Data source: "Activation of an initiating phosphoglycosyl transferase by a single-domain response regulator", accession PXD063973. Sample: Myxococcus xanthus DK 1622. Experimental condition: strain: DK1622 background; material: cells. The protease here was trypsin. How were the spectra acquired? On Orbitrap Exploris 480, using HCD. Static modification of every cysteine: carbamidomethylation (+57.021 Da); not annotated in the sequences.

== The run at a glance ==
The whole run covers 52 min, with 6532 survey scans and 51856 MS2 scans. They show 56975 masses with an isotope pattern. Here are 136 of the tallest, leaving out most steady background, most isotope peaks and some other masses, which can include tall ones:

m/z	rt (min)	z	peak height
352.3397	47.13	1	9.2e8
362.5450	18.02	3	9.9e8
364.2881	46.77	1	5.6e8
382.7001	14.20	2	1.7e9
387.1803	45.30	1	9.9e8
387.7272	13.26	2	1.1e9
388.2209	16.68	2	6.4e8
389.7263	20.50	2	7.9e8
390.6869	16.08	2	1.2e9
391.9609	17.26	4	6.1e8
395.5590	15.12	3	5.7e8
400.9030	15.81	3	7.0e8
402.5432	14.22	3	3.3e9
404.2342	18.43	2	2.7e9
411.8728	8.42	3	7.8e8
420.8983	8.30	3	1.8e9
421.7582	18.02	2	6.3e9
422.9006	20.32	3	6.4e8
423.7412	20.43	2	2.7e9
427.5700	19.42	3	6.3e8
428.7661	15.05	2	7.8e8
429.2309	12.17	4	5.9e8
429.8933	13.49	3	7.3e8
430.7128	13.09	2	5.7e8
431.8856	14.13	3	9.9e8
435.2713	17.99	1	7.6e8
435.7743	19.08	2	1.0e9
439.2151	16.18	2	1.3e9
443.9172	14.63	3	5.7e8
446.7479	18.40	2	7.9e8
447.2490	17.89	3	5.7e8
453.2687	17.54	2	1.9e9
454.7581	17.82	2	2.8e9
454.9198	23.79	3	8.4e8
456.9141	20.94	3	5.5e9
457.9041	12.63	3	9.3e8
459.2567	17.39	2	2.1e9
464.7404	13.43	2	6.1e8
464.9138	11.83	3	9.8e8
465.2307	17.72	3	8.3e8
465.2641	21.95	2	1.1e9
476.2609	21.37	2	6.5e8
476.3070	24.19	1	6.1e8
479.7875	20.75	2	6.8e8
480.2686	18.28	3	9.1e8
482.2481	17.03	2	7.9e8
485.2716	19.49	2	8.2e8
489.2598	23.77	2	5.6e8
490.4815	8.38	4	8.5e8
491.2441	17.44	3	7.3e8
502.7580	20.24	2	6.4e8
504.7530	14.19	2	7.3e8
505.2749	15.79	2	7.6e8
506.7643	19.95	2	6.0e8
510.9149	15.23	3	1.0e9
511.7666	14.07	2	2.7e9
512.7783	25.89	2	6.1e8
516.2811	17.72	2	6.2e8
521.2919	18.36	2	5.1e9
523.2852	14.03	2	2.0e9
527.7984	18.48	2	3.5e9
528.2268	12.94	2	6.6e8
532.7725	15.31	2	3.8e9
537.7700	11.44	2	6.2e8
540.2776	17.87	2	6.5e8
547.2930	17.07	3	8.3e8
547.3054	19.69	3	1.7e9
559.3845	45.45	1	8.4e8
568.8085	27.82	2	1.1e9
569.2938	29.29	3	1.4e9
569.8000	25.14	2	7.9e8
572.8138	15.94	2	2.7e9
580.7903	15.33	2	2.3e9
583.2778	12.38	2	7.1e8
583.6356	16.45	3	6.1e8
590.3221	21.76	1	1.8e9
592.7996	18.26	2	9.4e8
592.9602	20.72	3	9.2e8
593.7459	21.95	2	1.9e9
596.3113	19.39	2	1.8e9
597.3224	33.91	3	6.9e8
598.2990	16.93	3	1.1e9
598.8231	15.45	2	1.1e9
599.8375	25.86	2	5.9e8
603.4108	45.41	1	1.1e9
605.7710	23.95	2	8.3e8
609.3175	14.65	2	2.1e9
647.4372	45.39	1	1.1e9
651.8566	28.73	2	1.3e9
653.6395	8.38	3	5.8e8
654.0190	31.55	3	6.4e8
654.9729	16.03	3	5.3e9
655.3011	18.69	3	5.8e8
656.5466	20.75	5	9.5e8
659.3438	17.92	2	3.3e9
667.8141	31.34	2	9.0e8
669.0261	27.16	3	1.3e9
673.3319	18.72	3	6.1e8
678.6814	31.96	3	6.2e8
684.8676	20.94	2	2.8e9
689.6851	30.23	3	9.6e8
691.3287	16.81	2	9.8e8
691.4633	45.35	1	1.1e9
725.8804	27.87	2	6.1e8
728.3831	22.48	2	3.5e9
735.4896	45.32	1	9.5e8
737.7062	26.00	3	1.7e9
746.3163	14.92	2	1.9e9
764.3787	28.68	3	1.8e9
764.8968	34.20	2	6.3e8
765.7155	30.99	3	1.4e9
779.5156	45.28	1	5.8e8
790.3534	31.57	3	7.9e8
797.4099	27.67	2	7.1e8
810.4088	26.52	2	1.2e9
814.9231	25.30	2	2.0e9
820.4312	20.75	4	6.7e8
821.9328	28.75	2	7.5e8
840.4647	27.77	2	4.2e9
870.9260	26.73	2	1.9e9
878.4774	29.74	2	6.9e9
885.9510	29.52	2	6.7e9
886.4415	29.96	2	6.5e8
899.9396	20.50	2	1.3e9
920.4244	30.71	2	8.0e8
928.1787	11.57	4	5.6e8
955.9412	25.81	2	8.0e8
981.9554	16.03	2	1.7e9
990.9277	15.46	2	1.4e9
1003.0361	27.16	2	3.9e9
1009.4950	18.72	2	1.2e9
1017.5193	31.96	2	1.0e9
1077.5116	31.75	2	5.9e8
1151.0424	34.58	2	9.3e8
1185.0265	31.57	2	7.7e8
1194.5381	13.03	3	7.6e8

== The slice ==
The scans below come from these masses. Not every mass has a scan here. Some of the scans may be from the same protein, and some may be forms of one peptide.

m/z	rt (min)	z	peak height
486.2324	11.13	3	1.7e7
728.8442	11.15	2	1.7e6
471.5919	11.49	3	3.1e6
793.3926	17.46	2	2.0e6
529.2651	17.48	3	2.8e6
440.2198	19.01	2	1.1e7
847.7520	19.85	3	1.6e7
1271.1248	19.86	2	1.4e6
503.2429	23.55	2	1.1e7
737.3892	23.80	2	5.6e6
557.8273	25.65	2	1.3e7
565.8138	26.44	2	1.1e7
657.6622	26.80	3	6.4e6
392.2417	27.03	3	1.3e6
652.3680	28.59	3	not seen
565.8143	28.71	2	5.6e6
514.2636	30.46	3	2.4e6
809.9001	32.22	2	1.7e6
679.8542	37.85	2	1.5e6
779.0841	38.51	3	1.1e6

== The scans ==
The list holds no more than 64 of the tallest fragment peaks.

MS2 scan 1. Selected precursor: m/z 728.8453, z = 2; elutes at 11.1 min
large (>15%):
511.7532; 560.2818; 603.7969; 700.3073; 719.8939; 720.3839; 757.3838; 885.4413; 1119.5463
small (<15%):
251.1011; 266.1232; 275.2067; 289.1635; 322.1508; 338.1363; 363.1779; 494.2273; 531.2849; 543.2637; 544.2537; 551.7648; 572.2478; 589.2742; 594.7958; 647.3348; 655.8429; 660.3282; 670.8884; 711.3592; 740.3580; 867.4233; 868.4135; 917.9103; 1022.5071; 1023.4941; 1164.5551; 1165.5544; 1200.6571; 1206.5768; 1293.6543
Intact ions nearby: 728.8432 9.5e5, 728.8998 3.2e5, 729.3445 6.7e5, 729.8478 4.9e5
Likeliest peptide: SYSPHQPEEINR - secure, 99%
Peak labels: b2 (251.1011), int HQ (266.1232), y2 (289.1635), int SPH (322.1508), b3 (338.1363), int PHQ (363.1779), y8²⁺ (511.7532), y4 (531.2849), a5 (544.2537), y9-NH3²⁺ (551.7648), y9²⁺ (560.2818), b5 (572.2478), int PHQPE (589.2742), y10-H2O²⁺ (594.7958), y10²⁺ (603.7969), y5 (660.3282), b6 (700.3073), y6-NH3 (740.3580), y6 (757.3838), y7-H2O (867.4233), y7-NH3 (868.4135), y7 (885.4413), y8 (1022.5071), y9 (1119.5463), y10 (1206.5768)

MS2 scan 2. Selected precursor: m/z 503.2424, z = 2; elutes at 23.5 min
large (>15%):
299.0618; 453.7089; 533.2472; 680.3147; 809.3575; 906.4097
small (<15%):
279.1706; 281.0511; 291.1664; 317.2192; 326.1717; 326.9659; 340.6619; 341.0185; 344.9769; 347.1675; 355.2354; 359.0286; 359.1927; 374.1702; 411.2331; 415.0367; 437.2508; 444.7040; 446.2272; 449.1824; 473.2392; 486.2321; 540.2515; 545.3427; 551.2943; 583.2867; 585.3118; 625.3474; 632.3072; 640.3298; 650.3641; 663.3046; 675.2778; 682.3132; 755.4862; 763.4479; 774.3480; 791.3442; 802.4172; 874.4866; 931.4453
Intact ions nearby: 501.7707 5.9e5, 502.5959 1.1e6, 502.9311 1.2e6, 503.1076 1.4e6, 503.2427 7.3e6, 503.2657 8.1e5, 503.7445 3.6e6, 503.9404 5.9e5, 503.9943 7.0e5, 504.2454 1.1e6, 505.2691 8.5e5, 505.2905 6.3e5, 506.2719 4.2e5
Likeliest peptide: VPEFWDGR - secure, 99%
Peak labels: b3 (326.1717), y5²⁺ (340.6619), y3 (347.1675), int PEF (374.1702), y7-H2O²⁺ (444.7040), int FWD (449.1824), y7²⁺ (453.7089), b4 (473.2392), y4 (533.2472), int PEFWD (675.2778), y5 (680.3147), b6 (774.3480), y6-H2O (791.3442), y6 (809.3575), y7 (906.4097)

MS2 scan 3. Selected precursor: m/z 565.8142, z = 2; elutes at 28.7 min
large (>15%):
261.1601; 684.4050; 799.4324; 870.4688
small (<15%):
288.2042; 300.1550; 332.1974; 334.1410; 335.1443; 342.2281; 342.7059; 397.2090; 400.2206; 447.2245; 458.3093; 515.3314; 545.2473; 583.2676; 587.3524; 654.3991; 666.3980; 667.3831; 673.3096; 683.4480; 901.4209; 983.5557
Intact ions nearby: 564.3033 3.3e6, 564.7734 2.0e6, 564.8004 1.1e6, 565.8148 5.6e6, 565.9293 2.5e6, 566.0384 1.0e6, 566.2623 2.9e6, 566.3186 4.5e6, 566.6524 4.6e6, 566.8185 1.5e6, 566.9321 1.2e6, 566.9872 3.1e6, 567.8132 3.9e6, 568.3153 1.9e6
Likeliest peptide: FLEGPEVLAR - uncertain, 60%; else FLEGEPVLAR - outside chance, 15%
Peak labels (best match): b2 (261.1601), int LEG (300.1550), y6²⁺ (342.7059), int LEGP (397.2090), b4 (447.2245), y4 (458.3093), y5 (587.3524), y6-H2O (666.3980), y6-NH3 (667.3831), y6 (684.4050), y8 (870.4688), y9 (983.5557)
Apparently also in the isolation window: RMAGEQIDIPVIIGGK (3+), giving b5 (545.2473), b6 (673.3096), y7 (683.4480), b8 (901.4209)

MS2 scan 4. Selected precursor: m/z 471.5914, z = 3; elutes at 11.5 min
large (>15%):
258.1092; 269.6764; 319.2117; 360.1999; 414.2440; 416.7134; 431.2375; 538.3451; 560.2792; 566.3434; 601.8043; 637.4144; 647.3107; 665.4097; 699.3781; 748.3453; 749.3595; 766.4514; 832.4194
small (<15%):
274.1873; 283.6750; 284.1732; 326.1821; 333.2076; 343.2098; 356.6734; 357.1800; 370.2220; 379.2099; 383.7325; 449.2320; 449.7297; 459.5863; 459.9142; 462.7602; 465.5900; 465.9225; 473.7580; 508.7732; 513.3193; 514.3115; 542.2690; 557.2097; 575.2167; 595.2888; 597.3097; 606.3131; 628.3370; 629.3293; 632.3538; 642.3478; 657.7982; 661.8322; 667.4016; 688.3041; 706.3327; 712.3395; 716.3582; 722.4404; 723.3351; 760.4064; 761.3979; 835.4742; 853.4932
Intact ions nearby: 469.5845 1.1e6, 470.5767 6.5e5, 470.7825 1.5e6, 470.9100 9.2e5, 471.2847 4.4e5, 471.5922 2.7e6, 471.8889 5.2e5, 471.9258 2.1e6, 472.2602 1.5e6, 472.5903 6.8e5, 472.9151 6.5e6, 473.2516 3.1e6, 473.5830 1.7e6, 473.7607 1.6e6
Likeliest peptide: GGVRPVVTSEANAR - secure, 99%
Peak labels: b6²⁺ (283.6750), b7²⁺ (333.2076), y3 (360.1999), b4 (370.2220), b8²⁺ (383.7325), y4 (431.2375), p-H2O³⁺ (465.5900), p-NH3³⁺ (465.9225), y9²⁺ (473.7580), a6 (538.3451), y5-H2O (542.2690), y5 (560.2792), b6 (566.3434), a7 (637.4144), y6 (647.3107), b7 (665.4097), b8 (766.4514), b9-H2O (835.4742), b9 (853.4932)

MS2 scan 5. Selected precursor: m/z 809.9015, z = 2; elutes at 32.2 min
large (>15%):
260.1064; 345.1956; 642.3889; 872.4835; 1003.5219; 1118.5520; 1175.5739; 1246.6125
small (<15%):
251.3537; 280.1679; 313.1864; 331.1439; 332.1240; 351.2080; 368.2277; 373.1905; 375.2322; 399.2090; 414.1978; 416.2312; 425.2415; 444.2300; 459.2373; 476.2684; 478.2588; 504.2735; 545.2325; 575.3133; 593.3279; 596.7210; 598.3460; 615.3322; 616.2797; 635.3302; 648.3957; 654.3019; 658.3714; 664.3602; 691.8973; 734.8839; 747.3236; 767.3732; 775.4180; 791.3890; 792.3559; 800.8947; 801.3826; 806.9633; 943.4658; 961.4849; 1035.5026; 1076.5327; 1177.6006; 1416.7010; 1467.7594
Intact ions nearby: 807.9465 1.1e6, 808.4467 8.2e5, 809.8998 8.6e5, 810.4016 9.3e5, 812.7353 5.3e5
Likeliest peptide: MAGLAGDMPSLAELSR - secure, 99%
Peak labels: b3 (260.1064), int AGLA (313.1864), a4 (345.1956), b4 (373.1905), y3 (375.2322), a5 (416.2312), b5 (444.2300), y4 (504.2735), y5 (575.3133), b7 (616.2797), b8 (747.3236), y7 (775.4180), p-H2O²⁺ (800.8947), p-NH3²⁺ (801.3826), y8 (872.4835), y9 (1003.5219), y10 (1118.5520), y11 (1175.5739), y12 (1246.6125), y14 (1416.7010)

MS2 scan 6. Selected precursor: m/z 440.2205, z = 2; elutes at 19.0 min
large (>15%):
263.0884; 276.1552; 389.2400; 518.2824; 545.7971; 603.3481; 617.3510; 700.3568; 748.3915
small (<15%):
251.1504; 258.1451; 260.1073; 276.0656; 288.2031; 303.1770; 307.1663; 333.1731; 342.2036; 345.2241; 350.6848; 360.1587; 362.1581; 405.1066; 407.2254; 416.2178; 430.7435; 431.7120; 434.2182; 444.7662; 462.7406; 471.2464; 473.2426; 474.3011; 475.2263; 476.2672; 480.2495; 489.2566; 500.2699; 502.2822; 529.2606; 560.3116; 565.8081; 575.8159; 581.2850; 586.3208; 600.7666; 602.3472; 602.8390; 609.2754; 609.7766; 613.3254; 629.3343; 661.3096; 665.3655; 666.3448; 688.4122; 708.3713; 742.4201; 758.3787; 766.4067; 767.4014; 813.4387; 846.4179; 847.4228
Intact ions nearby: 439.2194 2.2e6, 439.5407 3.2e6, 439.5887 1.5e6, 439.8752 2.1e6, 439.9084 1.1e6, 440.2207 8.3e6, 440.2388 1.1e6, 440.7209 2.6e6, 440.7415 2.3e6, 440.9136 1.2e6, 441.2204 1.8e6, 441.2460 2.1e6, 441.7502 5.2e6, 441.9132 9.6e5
Likeliest peptide: MMVELEK - secure, 99%
Peak labels: y2-H2O (258.1451), b2 (263.0884), y2 (276.1552), int VEL (342.2036), int MVE (360.1587), b3 (362.1581), y3 (389.2400), int VELE (471.2464), int MVEL (473.2426), y4-H2O (500.2699), y4 (518.2824), y5 (617.3510), y6 (748.3915)
Apparently also in the isolation window: VCDELSHMGLR (3+), giving b2 (260.1073), y2 (288.2031), y3 (345.2241), y4 (476.2672), y5 (613.3254), y6 (700.3568), y7 (813.4387)

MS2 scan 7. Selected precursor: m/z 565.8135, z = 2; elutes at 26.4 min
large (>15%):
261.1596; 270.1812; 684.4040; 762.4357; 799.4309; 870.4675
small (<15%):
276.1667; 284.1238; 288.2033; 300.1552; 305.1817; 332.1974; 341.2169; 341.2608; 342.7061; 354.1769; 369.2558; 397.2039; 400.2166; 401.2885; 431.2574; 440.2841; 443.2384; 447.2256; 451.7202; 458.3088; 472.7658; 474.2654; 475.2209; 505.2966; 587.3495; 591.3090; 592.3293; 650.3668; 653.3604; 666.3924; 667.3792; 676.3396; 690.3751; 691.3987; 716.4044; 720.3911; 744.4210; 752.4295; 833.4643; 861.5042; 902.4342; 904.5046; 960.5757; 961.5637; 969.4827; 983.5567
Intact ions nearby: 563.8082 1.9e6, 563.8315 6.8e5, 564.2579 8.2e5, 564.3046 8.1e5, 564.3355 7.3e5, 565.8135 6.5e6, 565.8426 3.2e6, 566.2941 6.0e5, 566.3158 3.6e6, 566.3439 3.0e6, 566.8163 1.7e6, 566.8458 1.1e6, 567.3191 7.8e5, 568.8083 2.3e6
Likeliest peptide: FLEGPEVLAR - uncertain, 40%; else FLEGEPVLAR - outside chance, 35%
Peak labels (best match): b2 (261.1596), int EGP (284.1238), int LEG (300.1552), y6²⁺ (342.7061), b4 (447.2256), y4 (458.3088), y5 (587.3495), y6-H2O (666.3924), y6-NH3 (667.3792), y6 (684.4040), y8 (870.4675), y9 (983.5567)

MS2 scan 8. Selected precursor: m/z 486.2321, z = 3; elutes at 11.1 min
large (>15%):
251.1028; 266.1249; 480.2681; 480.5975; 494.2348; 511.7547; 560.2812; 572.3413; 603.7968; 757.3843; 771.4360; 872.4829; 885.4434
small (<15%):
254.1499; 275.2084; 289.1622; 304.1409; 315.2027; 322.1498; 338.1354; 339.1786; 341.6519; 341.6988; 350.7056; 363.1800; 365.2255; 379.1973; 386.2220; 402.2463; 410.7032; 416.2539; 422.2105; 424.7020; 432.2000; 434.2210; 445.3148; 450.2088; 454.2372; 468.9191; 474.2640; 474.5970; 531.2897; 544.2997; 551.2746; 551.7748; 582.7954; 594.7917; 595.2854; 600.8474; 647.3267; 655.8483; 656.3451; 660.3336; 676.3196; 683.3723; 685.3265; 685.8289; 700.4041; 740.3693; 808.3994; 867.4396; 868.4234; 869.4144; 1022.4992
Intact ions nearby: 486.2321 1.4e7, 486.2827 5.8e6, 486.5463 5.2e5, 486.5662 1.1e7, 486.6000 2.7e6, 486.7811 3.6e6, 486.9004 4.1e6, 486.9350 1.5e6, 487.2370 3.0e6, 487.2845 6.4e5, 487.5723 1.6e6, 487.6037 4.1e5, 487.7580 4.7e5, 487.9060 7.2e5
Same neutral mass as scan 1, in a different charge state and at about the same time. Shared peaks include that scan's y4, y5, y6, y7, y8, y8²⁺, y9²⁺ and y10²⁺.
Likeliest peptide: SYSPHQPEEINR - secure, 99%
Peak labels: b2 (251.1028), int HQ (266.1249), y2 (289.1622), int SPH-H2O (304.1409), int SPH (322.1498), b3 (338.1354), b6-H2O²⁺ (341.6519), int PHQ (363.1800), y6²⁺ (379.1973), y3 (402.2463), y7-H2O²⁺ (434.2210), int SPHQ (450.2088), y8²⁺ (511.7547), y4 (531.2897), y9-H2O²⁺ (551.2746), y9²⁺ (560.2812), y10-H2O²⁺ (594.7917), y10-NH3²⁺ (595.2854), y10²⁺ (603.7968), y5 (660.3336), y11-H2O²⁺ (676.3196), y11²⁺ (685.3265), y11²⁺ 13C (685.8289), y6 (757.3843), y7-H2O (867.4396), y7-NH3 (868.4234), y7 (885.4434), y8 (1022.4992)
Apparently also in the isolation window: VTAQGVTAPK (2+), giving y3 (315.2027), y4 (416.2539), y6 (572.3413), y7 (700.4041), y8 (771.4360), y9 (872.4829)

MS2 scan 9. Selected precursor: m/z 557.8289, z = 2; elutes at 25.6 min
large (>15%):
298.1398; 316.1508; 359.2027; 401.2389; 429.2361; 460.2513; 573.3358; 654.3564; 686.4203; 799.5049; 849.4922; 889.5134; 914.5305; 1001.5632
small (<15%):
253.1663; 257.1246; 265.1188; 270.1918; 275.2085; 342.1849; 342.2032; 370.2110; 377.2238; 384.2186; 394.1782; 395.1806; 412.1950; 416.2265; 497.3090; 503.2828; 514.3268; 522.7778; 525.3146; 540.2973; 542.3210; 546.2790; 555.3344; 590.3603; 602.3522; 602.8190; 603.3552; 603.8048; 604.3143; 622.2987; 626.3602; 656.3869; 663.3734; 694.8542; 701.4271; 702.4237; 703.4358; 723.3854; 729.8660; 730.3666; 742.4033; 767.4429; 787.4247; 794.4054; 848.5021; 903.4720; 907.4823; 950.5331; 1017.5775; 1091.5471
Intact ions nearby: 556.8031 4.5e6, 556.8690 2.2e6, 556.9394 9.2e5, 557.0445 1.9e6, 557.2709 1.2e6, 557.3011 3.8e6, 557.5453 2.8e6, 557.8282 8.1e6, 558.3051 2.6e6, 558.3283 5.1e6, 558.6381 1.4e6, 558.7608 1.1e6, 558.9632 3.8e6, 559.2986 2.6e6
Likeliest peptide: LSDLLLTPSR - secure, 99%
Peak labels: b3-H2O (298.1398), b3 (316.1508), int DLL (342.2032), y3 (359.2027), a4 (401.2389), b4 (429.2361), y4 (460.2513), a5 (514.3268), b5 (542.3210), y5 (573.3358), y6 (686.4203), y7 (799.5049), y8 (914.5305), y9 (1001.5632)
Apparently also in the isolation window: LRPGTELAEDVHLGNFVETK (4+), giving b2 (270.1918), b5 (525.3146), b6 (654.3564), b7 (767.4429), y7 (794.4054)

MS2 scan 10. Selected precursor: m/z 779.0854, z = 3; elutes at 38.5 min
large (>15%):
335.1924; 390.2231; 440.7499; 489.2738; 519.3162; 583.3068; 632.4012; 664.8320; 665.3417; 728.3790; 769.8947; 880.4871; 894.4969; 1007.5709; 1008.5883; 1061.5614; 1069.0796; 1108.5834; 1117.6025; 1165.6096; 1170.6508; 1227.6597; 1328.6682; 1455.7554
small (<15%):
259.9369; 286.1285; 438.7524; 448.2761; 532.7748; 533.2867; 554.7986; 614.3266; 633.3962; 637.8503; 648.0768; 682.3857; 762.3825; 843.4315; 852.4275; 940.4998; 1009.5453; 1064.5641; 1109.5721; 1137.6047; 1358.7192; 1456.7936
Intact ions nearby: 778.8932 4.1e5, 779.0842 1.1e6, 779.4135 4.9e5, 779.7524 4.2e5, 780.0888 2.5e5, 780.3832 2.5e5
Likeliest peptide: TPSLRPVEPMGYLDFLALTSK - secure, 99%
Peak labels: y3 (335.1924), y8-H2O²⁺ (438.7524), b8²⁺ (440.7499), y4 (448.2761), b9²⁺ (489.2738), y5 (519.3162), b10²⁺ (554.7986), b11²⁺ (583.3068), y11²⁺ (614.3266), y6 (632.4012), b12²⁺ (664.8320), y13²⁺ (728.3790), b14-H2O²⁺ (769.8947), b15-H2O²⁺ (843.4315), b15²⁺ (852.4275), b8 (880.4871), y8 (894.4969), y9 (1007.5709), y19²⁺ (1069.0796), b10 (1108.5834), y20²⁺ (1117.6025), a11 (1137.6047), b11 (1165.6096), y10 (1170.6508), y11 (1227.6597), b12 (1328.6682), y12 (1358.7192), y13 (1455.7554)

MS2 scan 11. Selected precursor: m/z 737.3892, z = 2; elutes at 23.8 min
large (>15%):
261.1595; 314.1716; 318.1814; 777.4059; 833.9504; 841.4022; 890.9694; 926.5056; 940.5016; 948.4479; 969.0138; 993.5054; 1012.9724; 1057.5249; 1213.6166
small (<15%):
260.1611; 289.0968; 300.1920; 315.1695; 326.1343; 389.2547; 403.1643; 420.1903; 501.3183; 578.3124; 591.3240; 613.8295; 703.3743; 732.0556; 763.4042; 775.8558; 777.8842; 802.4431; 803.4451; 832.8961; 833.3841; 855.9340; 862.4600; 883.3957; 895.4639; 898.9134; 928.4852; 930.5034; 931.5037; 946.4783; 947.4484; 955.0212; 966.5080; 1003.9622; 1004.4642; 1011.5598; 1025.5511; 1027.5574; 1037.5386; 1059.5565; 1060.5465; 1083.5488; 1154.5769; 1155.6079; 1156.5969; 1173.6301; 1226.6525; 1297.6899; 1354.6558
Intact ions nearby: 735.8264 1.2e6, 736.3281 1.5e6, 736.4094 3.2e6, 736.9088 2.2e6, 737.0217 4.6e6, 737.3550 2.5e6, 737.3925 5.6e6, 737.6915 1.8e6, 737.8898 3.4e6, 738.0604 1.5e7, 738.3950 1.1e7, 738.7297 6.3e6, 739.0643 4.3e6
Likeliest peptide: FLGVEDRPIQAASA - secure, 99%
Peak labels: b2 (261.1595), b3 (318.1814), b10²⁺ (578.3124), b11²⁺ (613.8295), y9 (928.4852), b9 (1027.5574), y10 (1057.5249), b10 (1155.6079), y11 (1156.5969), y12 (1213.6166), b11 (1226.6525), b12 (1297.6899)

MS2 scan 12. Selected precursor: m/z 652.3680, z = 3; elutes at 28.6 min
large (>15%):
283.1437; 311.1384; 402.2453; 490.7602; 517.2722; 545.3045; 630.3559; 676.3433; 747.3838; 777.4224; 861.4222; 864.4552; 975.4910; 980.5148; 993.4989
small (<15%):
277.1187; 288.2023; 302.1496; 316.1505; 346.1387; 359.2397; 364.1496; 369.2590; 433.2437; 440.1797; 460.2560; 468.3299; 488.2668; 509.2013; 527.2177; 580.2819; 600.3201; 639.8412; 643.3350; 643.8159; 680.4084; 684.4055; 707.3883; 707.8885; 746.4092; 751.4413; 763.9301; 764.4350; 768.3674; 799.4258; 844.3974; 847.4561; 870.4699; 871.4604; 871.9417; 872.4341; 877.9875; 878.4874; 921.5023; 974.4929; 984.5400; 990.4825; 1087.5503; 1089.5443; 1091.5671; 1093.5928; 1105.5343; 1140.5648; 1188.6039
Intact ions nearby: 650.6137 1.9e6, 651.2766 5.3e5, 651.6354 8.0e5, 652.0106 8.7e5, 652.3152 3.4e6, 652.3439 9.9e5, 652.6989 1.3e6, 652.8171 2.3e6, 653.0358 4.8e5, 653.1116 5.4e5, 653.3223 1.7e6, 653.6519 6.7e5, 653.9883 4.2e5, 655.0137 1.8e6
Likeliest peptide: LSDLLLTPSRDADANLLK - uncertain, 60%
Peak labels: b3 (316.1505), y11²⁺ (600.3201), y13²⁺ (707.3883), y13²⁺ 13C (707.8885), y14²⁺ (763.9301), y14²⁺ 13C (764.4350), y16²⁺ (877.9875), y16²⁺ 13C (878.4874), y17²⁺ (921.5023)
Apparently also in the isolation window: VLRVPDANDLNAMGEALR (3+), giving y2 (288.2023), y3 (359.2397), b3 (369.2590), b4 (468.3299), y5 (545.3045), y6 (676.3433), b6 (680.4084), y7 (747.3838), b7 (751.4413), y8 (861.4222), b9 (980.5148), b10 (1093.5928)

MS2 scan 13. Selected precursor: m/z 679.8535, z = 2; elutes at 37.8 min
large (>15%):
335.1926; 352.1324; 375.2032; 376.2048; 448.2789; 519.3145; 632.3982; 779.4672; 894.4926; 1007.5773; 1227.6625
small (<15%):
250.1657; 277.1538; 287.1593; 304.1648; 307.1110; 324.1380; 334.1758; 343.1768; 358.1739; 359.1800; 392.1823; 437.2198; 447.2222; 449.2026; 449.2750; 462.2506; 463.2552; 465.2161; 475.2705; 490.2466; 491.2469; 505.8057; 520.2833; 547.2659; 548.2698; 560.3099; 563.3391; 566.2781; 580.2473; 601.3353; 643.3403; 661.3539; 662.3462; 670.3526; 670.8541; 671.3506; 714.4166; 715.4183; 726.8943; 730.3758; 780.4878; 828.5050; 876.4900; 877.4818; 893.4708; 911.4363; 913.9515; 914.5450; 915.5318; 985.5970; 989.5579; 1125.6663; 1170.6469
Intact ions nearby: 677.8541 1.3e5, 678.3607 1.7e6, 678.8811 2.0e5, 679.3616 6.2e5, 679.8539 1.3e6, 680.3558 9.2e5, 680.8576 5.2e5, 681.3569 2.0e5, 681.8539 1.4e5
Against scan 10, the neutral mass is about 976.54 Da lighter. The peaks in common include scan 10's y3, y4, y5, y6, y8, y9, y10 and y11. Moved by the same mass: scan 10's b12 to 352.1324 (b3 here).
Likeliest peptide: MGYLDFLALTSK - secure, 99%
Peak labels: int YL (277.1538), a3 (324.1380), int GYL (334.1758), y3 (335.1926), b3 (352.1324), int YLD (392.1823), a4 (437.2198), int DFLA (447.2222), y4 (448.2789), int GYLD (449.2026), b4 (465.2161), y5 (519.3145), b5 (580.2473), y6 (632.3982), p-H2O²⁺ (670.8541), p-H2O²⁺ 13C (671.3506), y7 (779.4672), y8-H2O (876.4900), y8 (894.4926), b8 (911.4363), y9 (1007.5773), y10 (1170.6469), y11 (1227.6625)

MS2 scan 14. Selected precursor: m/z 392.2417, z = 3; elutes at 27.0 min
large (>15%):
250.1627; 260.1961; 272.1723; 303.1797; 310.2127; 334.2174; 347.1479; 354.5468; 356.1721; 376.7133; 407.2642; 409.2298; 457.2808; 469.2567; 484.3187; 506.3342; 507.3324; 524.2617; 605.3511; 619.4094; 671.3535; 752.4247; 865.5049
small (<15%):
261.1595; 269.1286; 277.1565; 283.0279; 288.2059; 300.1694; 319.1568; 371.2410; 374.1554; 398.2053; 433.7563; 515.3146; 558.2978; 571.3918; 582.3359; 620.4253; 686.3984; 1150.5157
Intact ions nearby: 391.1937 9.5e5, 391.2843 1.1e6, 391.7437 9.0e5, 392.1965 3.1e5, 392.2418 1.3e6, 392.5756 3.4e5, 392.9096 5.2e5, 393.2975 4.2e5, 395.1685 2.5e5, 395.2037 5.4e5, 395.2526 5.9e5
Likeliest peptide: LPVIFPVHPR - secure, 99%
Peak labels: y2 (272.1723), y5²⁺ (303.1797), b3 (310.2127), y9³⁺ (354.5468), y6²⁺ (376.7133), y3 (409.2298), int PVIF (457.2808), y5 (605.3511), y6 (752.4247), y7 (865.5049)

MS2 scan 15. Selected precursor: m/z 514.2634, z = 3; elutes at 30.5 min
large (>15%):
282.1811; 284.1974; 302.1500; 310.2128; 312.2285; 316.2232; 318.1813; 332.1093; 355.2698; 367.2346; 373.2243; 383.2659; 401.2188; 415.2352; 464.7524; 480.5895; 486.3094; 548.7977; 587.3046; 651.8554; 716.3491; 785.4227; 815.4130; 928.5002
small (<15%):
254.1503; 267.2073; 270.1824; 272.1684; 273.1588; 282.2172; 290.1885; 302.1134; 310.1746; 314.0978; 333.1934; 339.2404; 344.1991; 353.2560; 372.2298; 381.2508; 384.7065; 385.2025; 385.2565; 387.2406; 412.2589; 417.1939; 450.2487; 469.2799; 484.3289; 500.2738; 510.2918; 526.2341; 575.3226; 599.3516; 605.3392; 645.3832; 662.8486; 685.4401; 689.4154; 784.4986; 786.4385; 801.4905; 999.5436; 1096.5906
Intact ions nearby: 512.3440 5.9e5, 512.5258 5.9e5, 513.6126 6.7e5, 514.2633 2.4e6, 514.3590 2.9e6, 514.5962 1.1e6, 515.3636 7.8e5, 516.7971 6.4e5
Likeliest peptide: SEDIPALVEHFAGR - secure, 99%
Peak labels: int IPA (282.1811), int ALV (284.1974), b3-H2O (314.0978), b3 (332.1093), int PALV (381.2508), y4 (450.2487), y8²⁺ (464.7524), y9²⁺ (500.2738), int PALVE (510.2918), y10²⁺ (548.7977), y5 (587.3046), y11²⁺ (605.3392), y12²⁺ (662.8486), y6 (716.3491), y7 (815.4130), y8 (928.5002), y9 (999.5436), y10 (1096.5906)

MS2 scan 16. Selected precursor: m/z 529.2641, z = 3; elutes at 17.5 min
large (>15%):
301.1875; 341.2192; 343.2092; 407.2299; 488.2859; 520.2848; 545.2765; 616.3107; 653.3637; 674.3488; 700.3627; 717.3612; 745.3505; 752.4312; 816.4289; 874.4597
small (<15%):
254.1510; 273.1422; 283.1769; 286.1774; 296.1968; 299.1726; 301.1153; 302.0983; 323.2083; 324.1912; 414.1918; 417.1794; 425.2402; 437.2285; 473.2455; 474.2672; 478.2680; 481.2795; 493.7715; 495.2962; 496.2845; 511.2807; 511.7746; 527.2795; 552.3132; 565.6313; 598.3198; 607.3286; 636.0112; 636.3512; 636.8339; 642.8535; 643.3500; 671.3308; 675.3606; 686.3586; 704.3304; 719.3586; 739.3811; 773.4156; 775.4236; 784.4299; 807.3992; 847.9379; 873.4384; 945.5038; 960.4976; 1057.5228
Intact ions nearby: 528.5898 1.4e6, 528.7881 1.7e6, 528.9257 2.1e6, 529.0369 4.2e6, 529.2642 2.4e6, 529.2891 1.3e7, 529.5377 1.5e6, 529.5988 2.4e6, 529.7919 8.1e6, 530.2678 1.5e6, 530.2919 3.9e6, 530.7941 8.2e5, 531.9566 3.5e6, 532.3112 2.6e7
Likeliest peptide: DADANLLKEGTDPAR - secure, 99%
Peak labels: b3 (302.0983), y3 (343.2092), y8²⁺ (437.2285), y9²⁺ (493.7715), y11-H2O²⁺ (598.3198), y11²⁺ (607.3286), y6 (616.3107), y12²⁺ (642.8535), y12²⁺ 13C (643.3500), y13²⁺ (700.3627), y7 (745.3505), y8 (873.4384)
Apparently also in the isolation window: QLVTAPM[+15.9949]PGK (2+), giving y3 (301.1875), b3 (341.2192), y5 (545.2765), y7 (717.3612), y8 (816.4289)

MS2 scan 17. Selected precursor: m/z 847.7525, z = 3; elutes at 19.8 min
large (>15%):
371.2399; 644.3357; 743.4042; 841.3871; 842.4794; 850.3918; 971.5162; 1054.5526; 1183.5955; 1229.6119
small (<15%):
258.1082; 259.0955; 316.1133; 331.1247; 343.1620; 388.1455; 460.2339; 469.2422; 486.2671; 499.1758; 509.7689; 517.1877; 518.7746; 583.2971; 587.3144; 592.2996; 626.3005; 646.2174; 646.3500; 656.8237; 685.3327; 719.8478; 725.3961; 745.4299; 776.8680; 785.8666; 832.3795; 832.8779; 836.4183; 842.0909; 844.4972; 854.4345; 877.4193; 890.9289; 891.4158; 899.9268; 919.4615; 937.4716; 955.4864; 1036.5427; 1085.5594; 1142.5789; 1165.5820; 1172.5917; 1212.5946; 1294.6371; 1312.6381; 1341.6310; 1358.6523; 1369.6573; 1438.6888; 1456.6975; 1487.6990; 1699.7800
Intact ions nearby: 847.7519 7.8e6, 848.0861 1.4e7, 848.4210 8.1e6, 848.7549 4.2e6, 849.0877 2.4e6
Likeliest peptide: EQTERPITVEEGSNEVVGTDPVR - secure, 99%
Peak labels: b2 (258.1082), int EEG (316.1133), int SNE (331.1247), int NEV (343.1620), y3 (371.2399), int EGSN (388.1455), y4-NH3 (469.2422), y4 (486.2671), b9-H2O²⁺ (518.7746), b10-H2O²⁺ (583.2971), y5 (587.3144), b10²⁺ (592.2996), y6 (644.3357), b11²⁺ (656.8237), b12²⁺ (685.3327), b13-H2O²⁺ (719.8478), y7-H2O (725.3961), y7 (743.4042), b14-H2O²⁺ (776.8680), b14²⁺ (785.8666), b7-H2O (836.4183), b15-H2O²⁺ (841.3871), y8 (842.4794), b15²⁺ (850.3918), b7 (854.4345), b16-H2O²⁺ (890.9289), b16-NH3²⁺ (891.4158), b16²⁺ (899.9268), b8-H2O (937.4716), b8 (955.4864), y9 (971.5162), b9-H2O (1036.5427), b9 (1054.5526), y10 (1085.5594), y21²⁺ (1142.5789), b10-H2O (1165.5820), y11 (1172.5917), b10 (1183.5955), y12-NH3 (1212.5946), y12 (1229.6119), b11-H2O (1294.6371), b11 (1312.6381), y13-NH3 (1341.6310), y13 (1358.6523), b12 (1369.6573), b13-H2O (1438.6888), b13 (1456.6975), y14 (1487.6990), b15 (1699.7800)

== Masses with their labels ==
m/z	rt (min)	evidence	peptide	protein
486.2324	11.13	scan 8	SYSPHQPEEINR	UDP-N-acetylglucosamine 2-epimerase (Q1DDB2)
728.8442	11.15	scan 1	SYSPHQPEEINR	UDP-N-acetylglucosamine 2-epimerase (Q1DDB2)
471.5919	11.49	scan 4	GGVRPVVTSEANAR	nla28
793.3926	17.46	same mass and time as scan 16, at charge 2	DADANLLKEGTDPAR	UDP-N-acetylglucosamine 2-epimerase (Q1DDB2)
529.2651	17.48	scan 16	DADANLLKEGTDPAR	UDP-N-acetylglucosamine 2-epimerase (Q1DDB2)
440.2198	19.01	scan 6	MMVELEK	UDP-N-acetylglucosamine 2-epimerase (Q1DDB2)
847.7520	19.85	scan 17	EQTERPITVEEGSNEVVGTDPVR	UDP-N-acetylglucosamine 2-epimerase (Q1DDB2)
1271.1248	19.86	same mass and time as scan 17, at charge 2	EQTERPITVEEGSNEVVGTDPVR	UDP-N-acetylglucosamine 2-epimerase (Q1DDB2)
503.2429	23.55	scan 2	VPEFWDGR	UDP-N-acetylglucosamine 2-epimerase (Q1DDB2)
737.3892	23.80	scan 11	FLGVEDRPIQAASA	UDP-N-acetylglucosamine 2-epimerase (Q1DDB2)
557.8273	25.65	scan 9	LSDLLLTPSR	UDP-N-acetylglucosamine 2-epimerase (Q1DDB2)
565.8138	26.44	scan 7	FLEGPEVLAR (only a guess)	-
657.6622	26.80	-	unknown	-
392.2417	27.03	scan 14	LPVIFPVHPR	UDP-N-acetylglucosamine 2-epimerase (Q1DDB2)
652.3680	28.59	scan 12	LSDLLLTPSRDADANLLK (uncertain)	UDP-N-acetylglucosamine 2-epimerase (Q1DDB2), if the peptide is right
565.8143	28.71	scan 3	FLEGPEVLAR (uncertain)	-
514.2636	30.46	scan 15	SEDIPALVEHFAGR	nla28
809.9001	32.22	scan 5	MAGLAGDMPSLAELSR	nla28
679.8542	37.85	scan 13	MGYLDFLALTSK	UDP-N-acetylglucosamine 2-epimerase (Q1DDB2)
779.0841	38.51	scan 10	TPSLRPVEPMGYLDFLALTSK	UDP-N-acetylglucosamine 2-epimerase (Q1DDB2)

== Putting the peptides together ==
- Scans 1, 2, 6, 8, 9, 10, 11, 13, 14, 16 and 17: 10 peptides of UDP-N-acetylglucosamine 2-epimerase (MXAN_1101, Q1DDB2). These scans cover residues 76-82, 124-135, 141-165, 231-240, 257-277, 304-326, 344-351 and 363-376 of its 376 residues. Scan 12 may belong here too.
- Scans 4, 5 and 15: 3 peptides of Sigma-54 dependent DNA-binding reponse regulator Nla28 (nla28, Q1DD46). These scans cover residues 317-330, 334-347 and 393-408 of its 447 residues.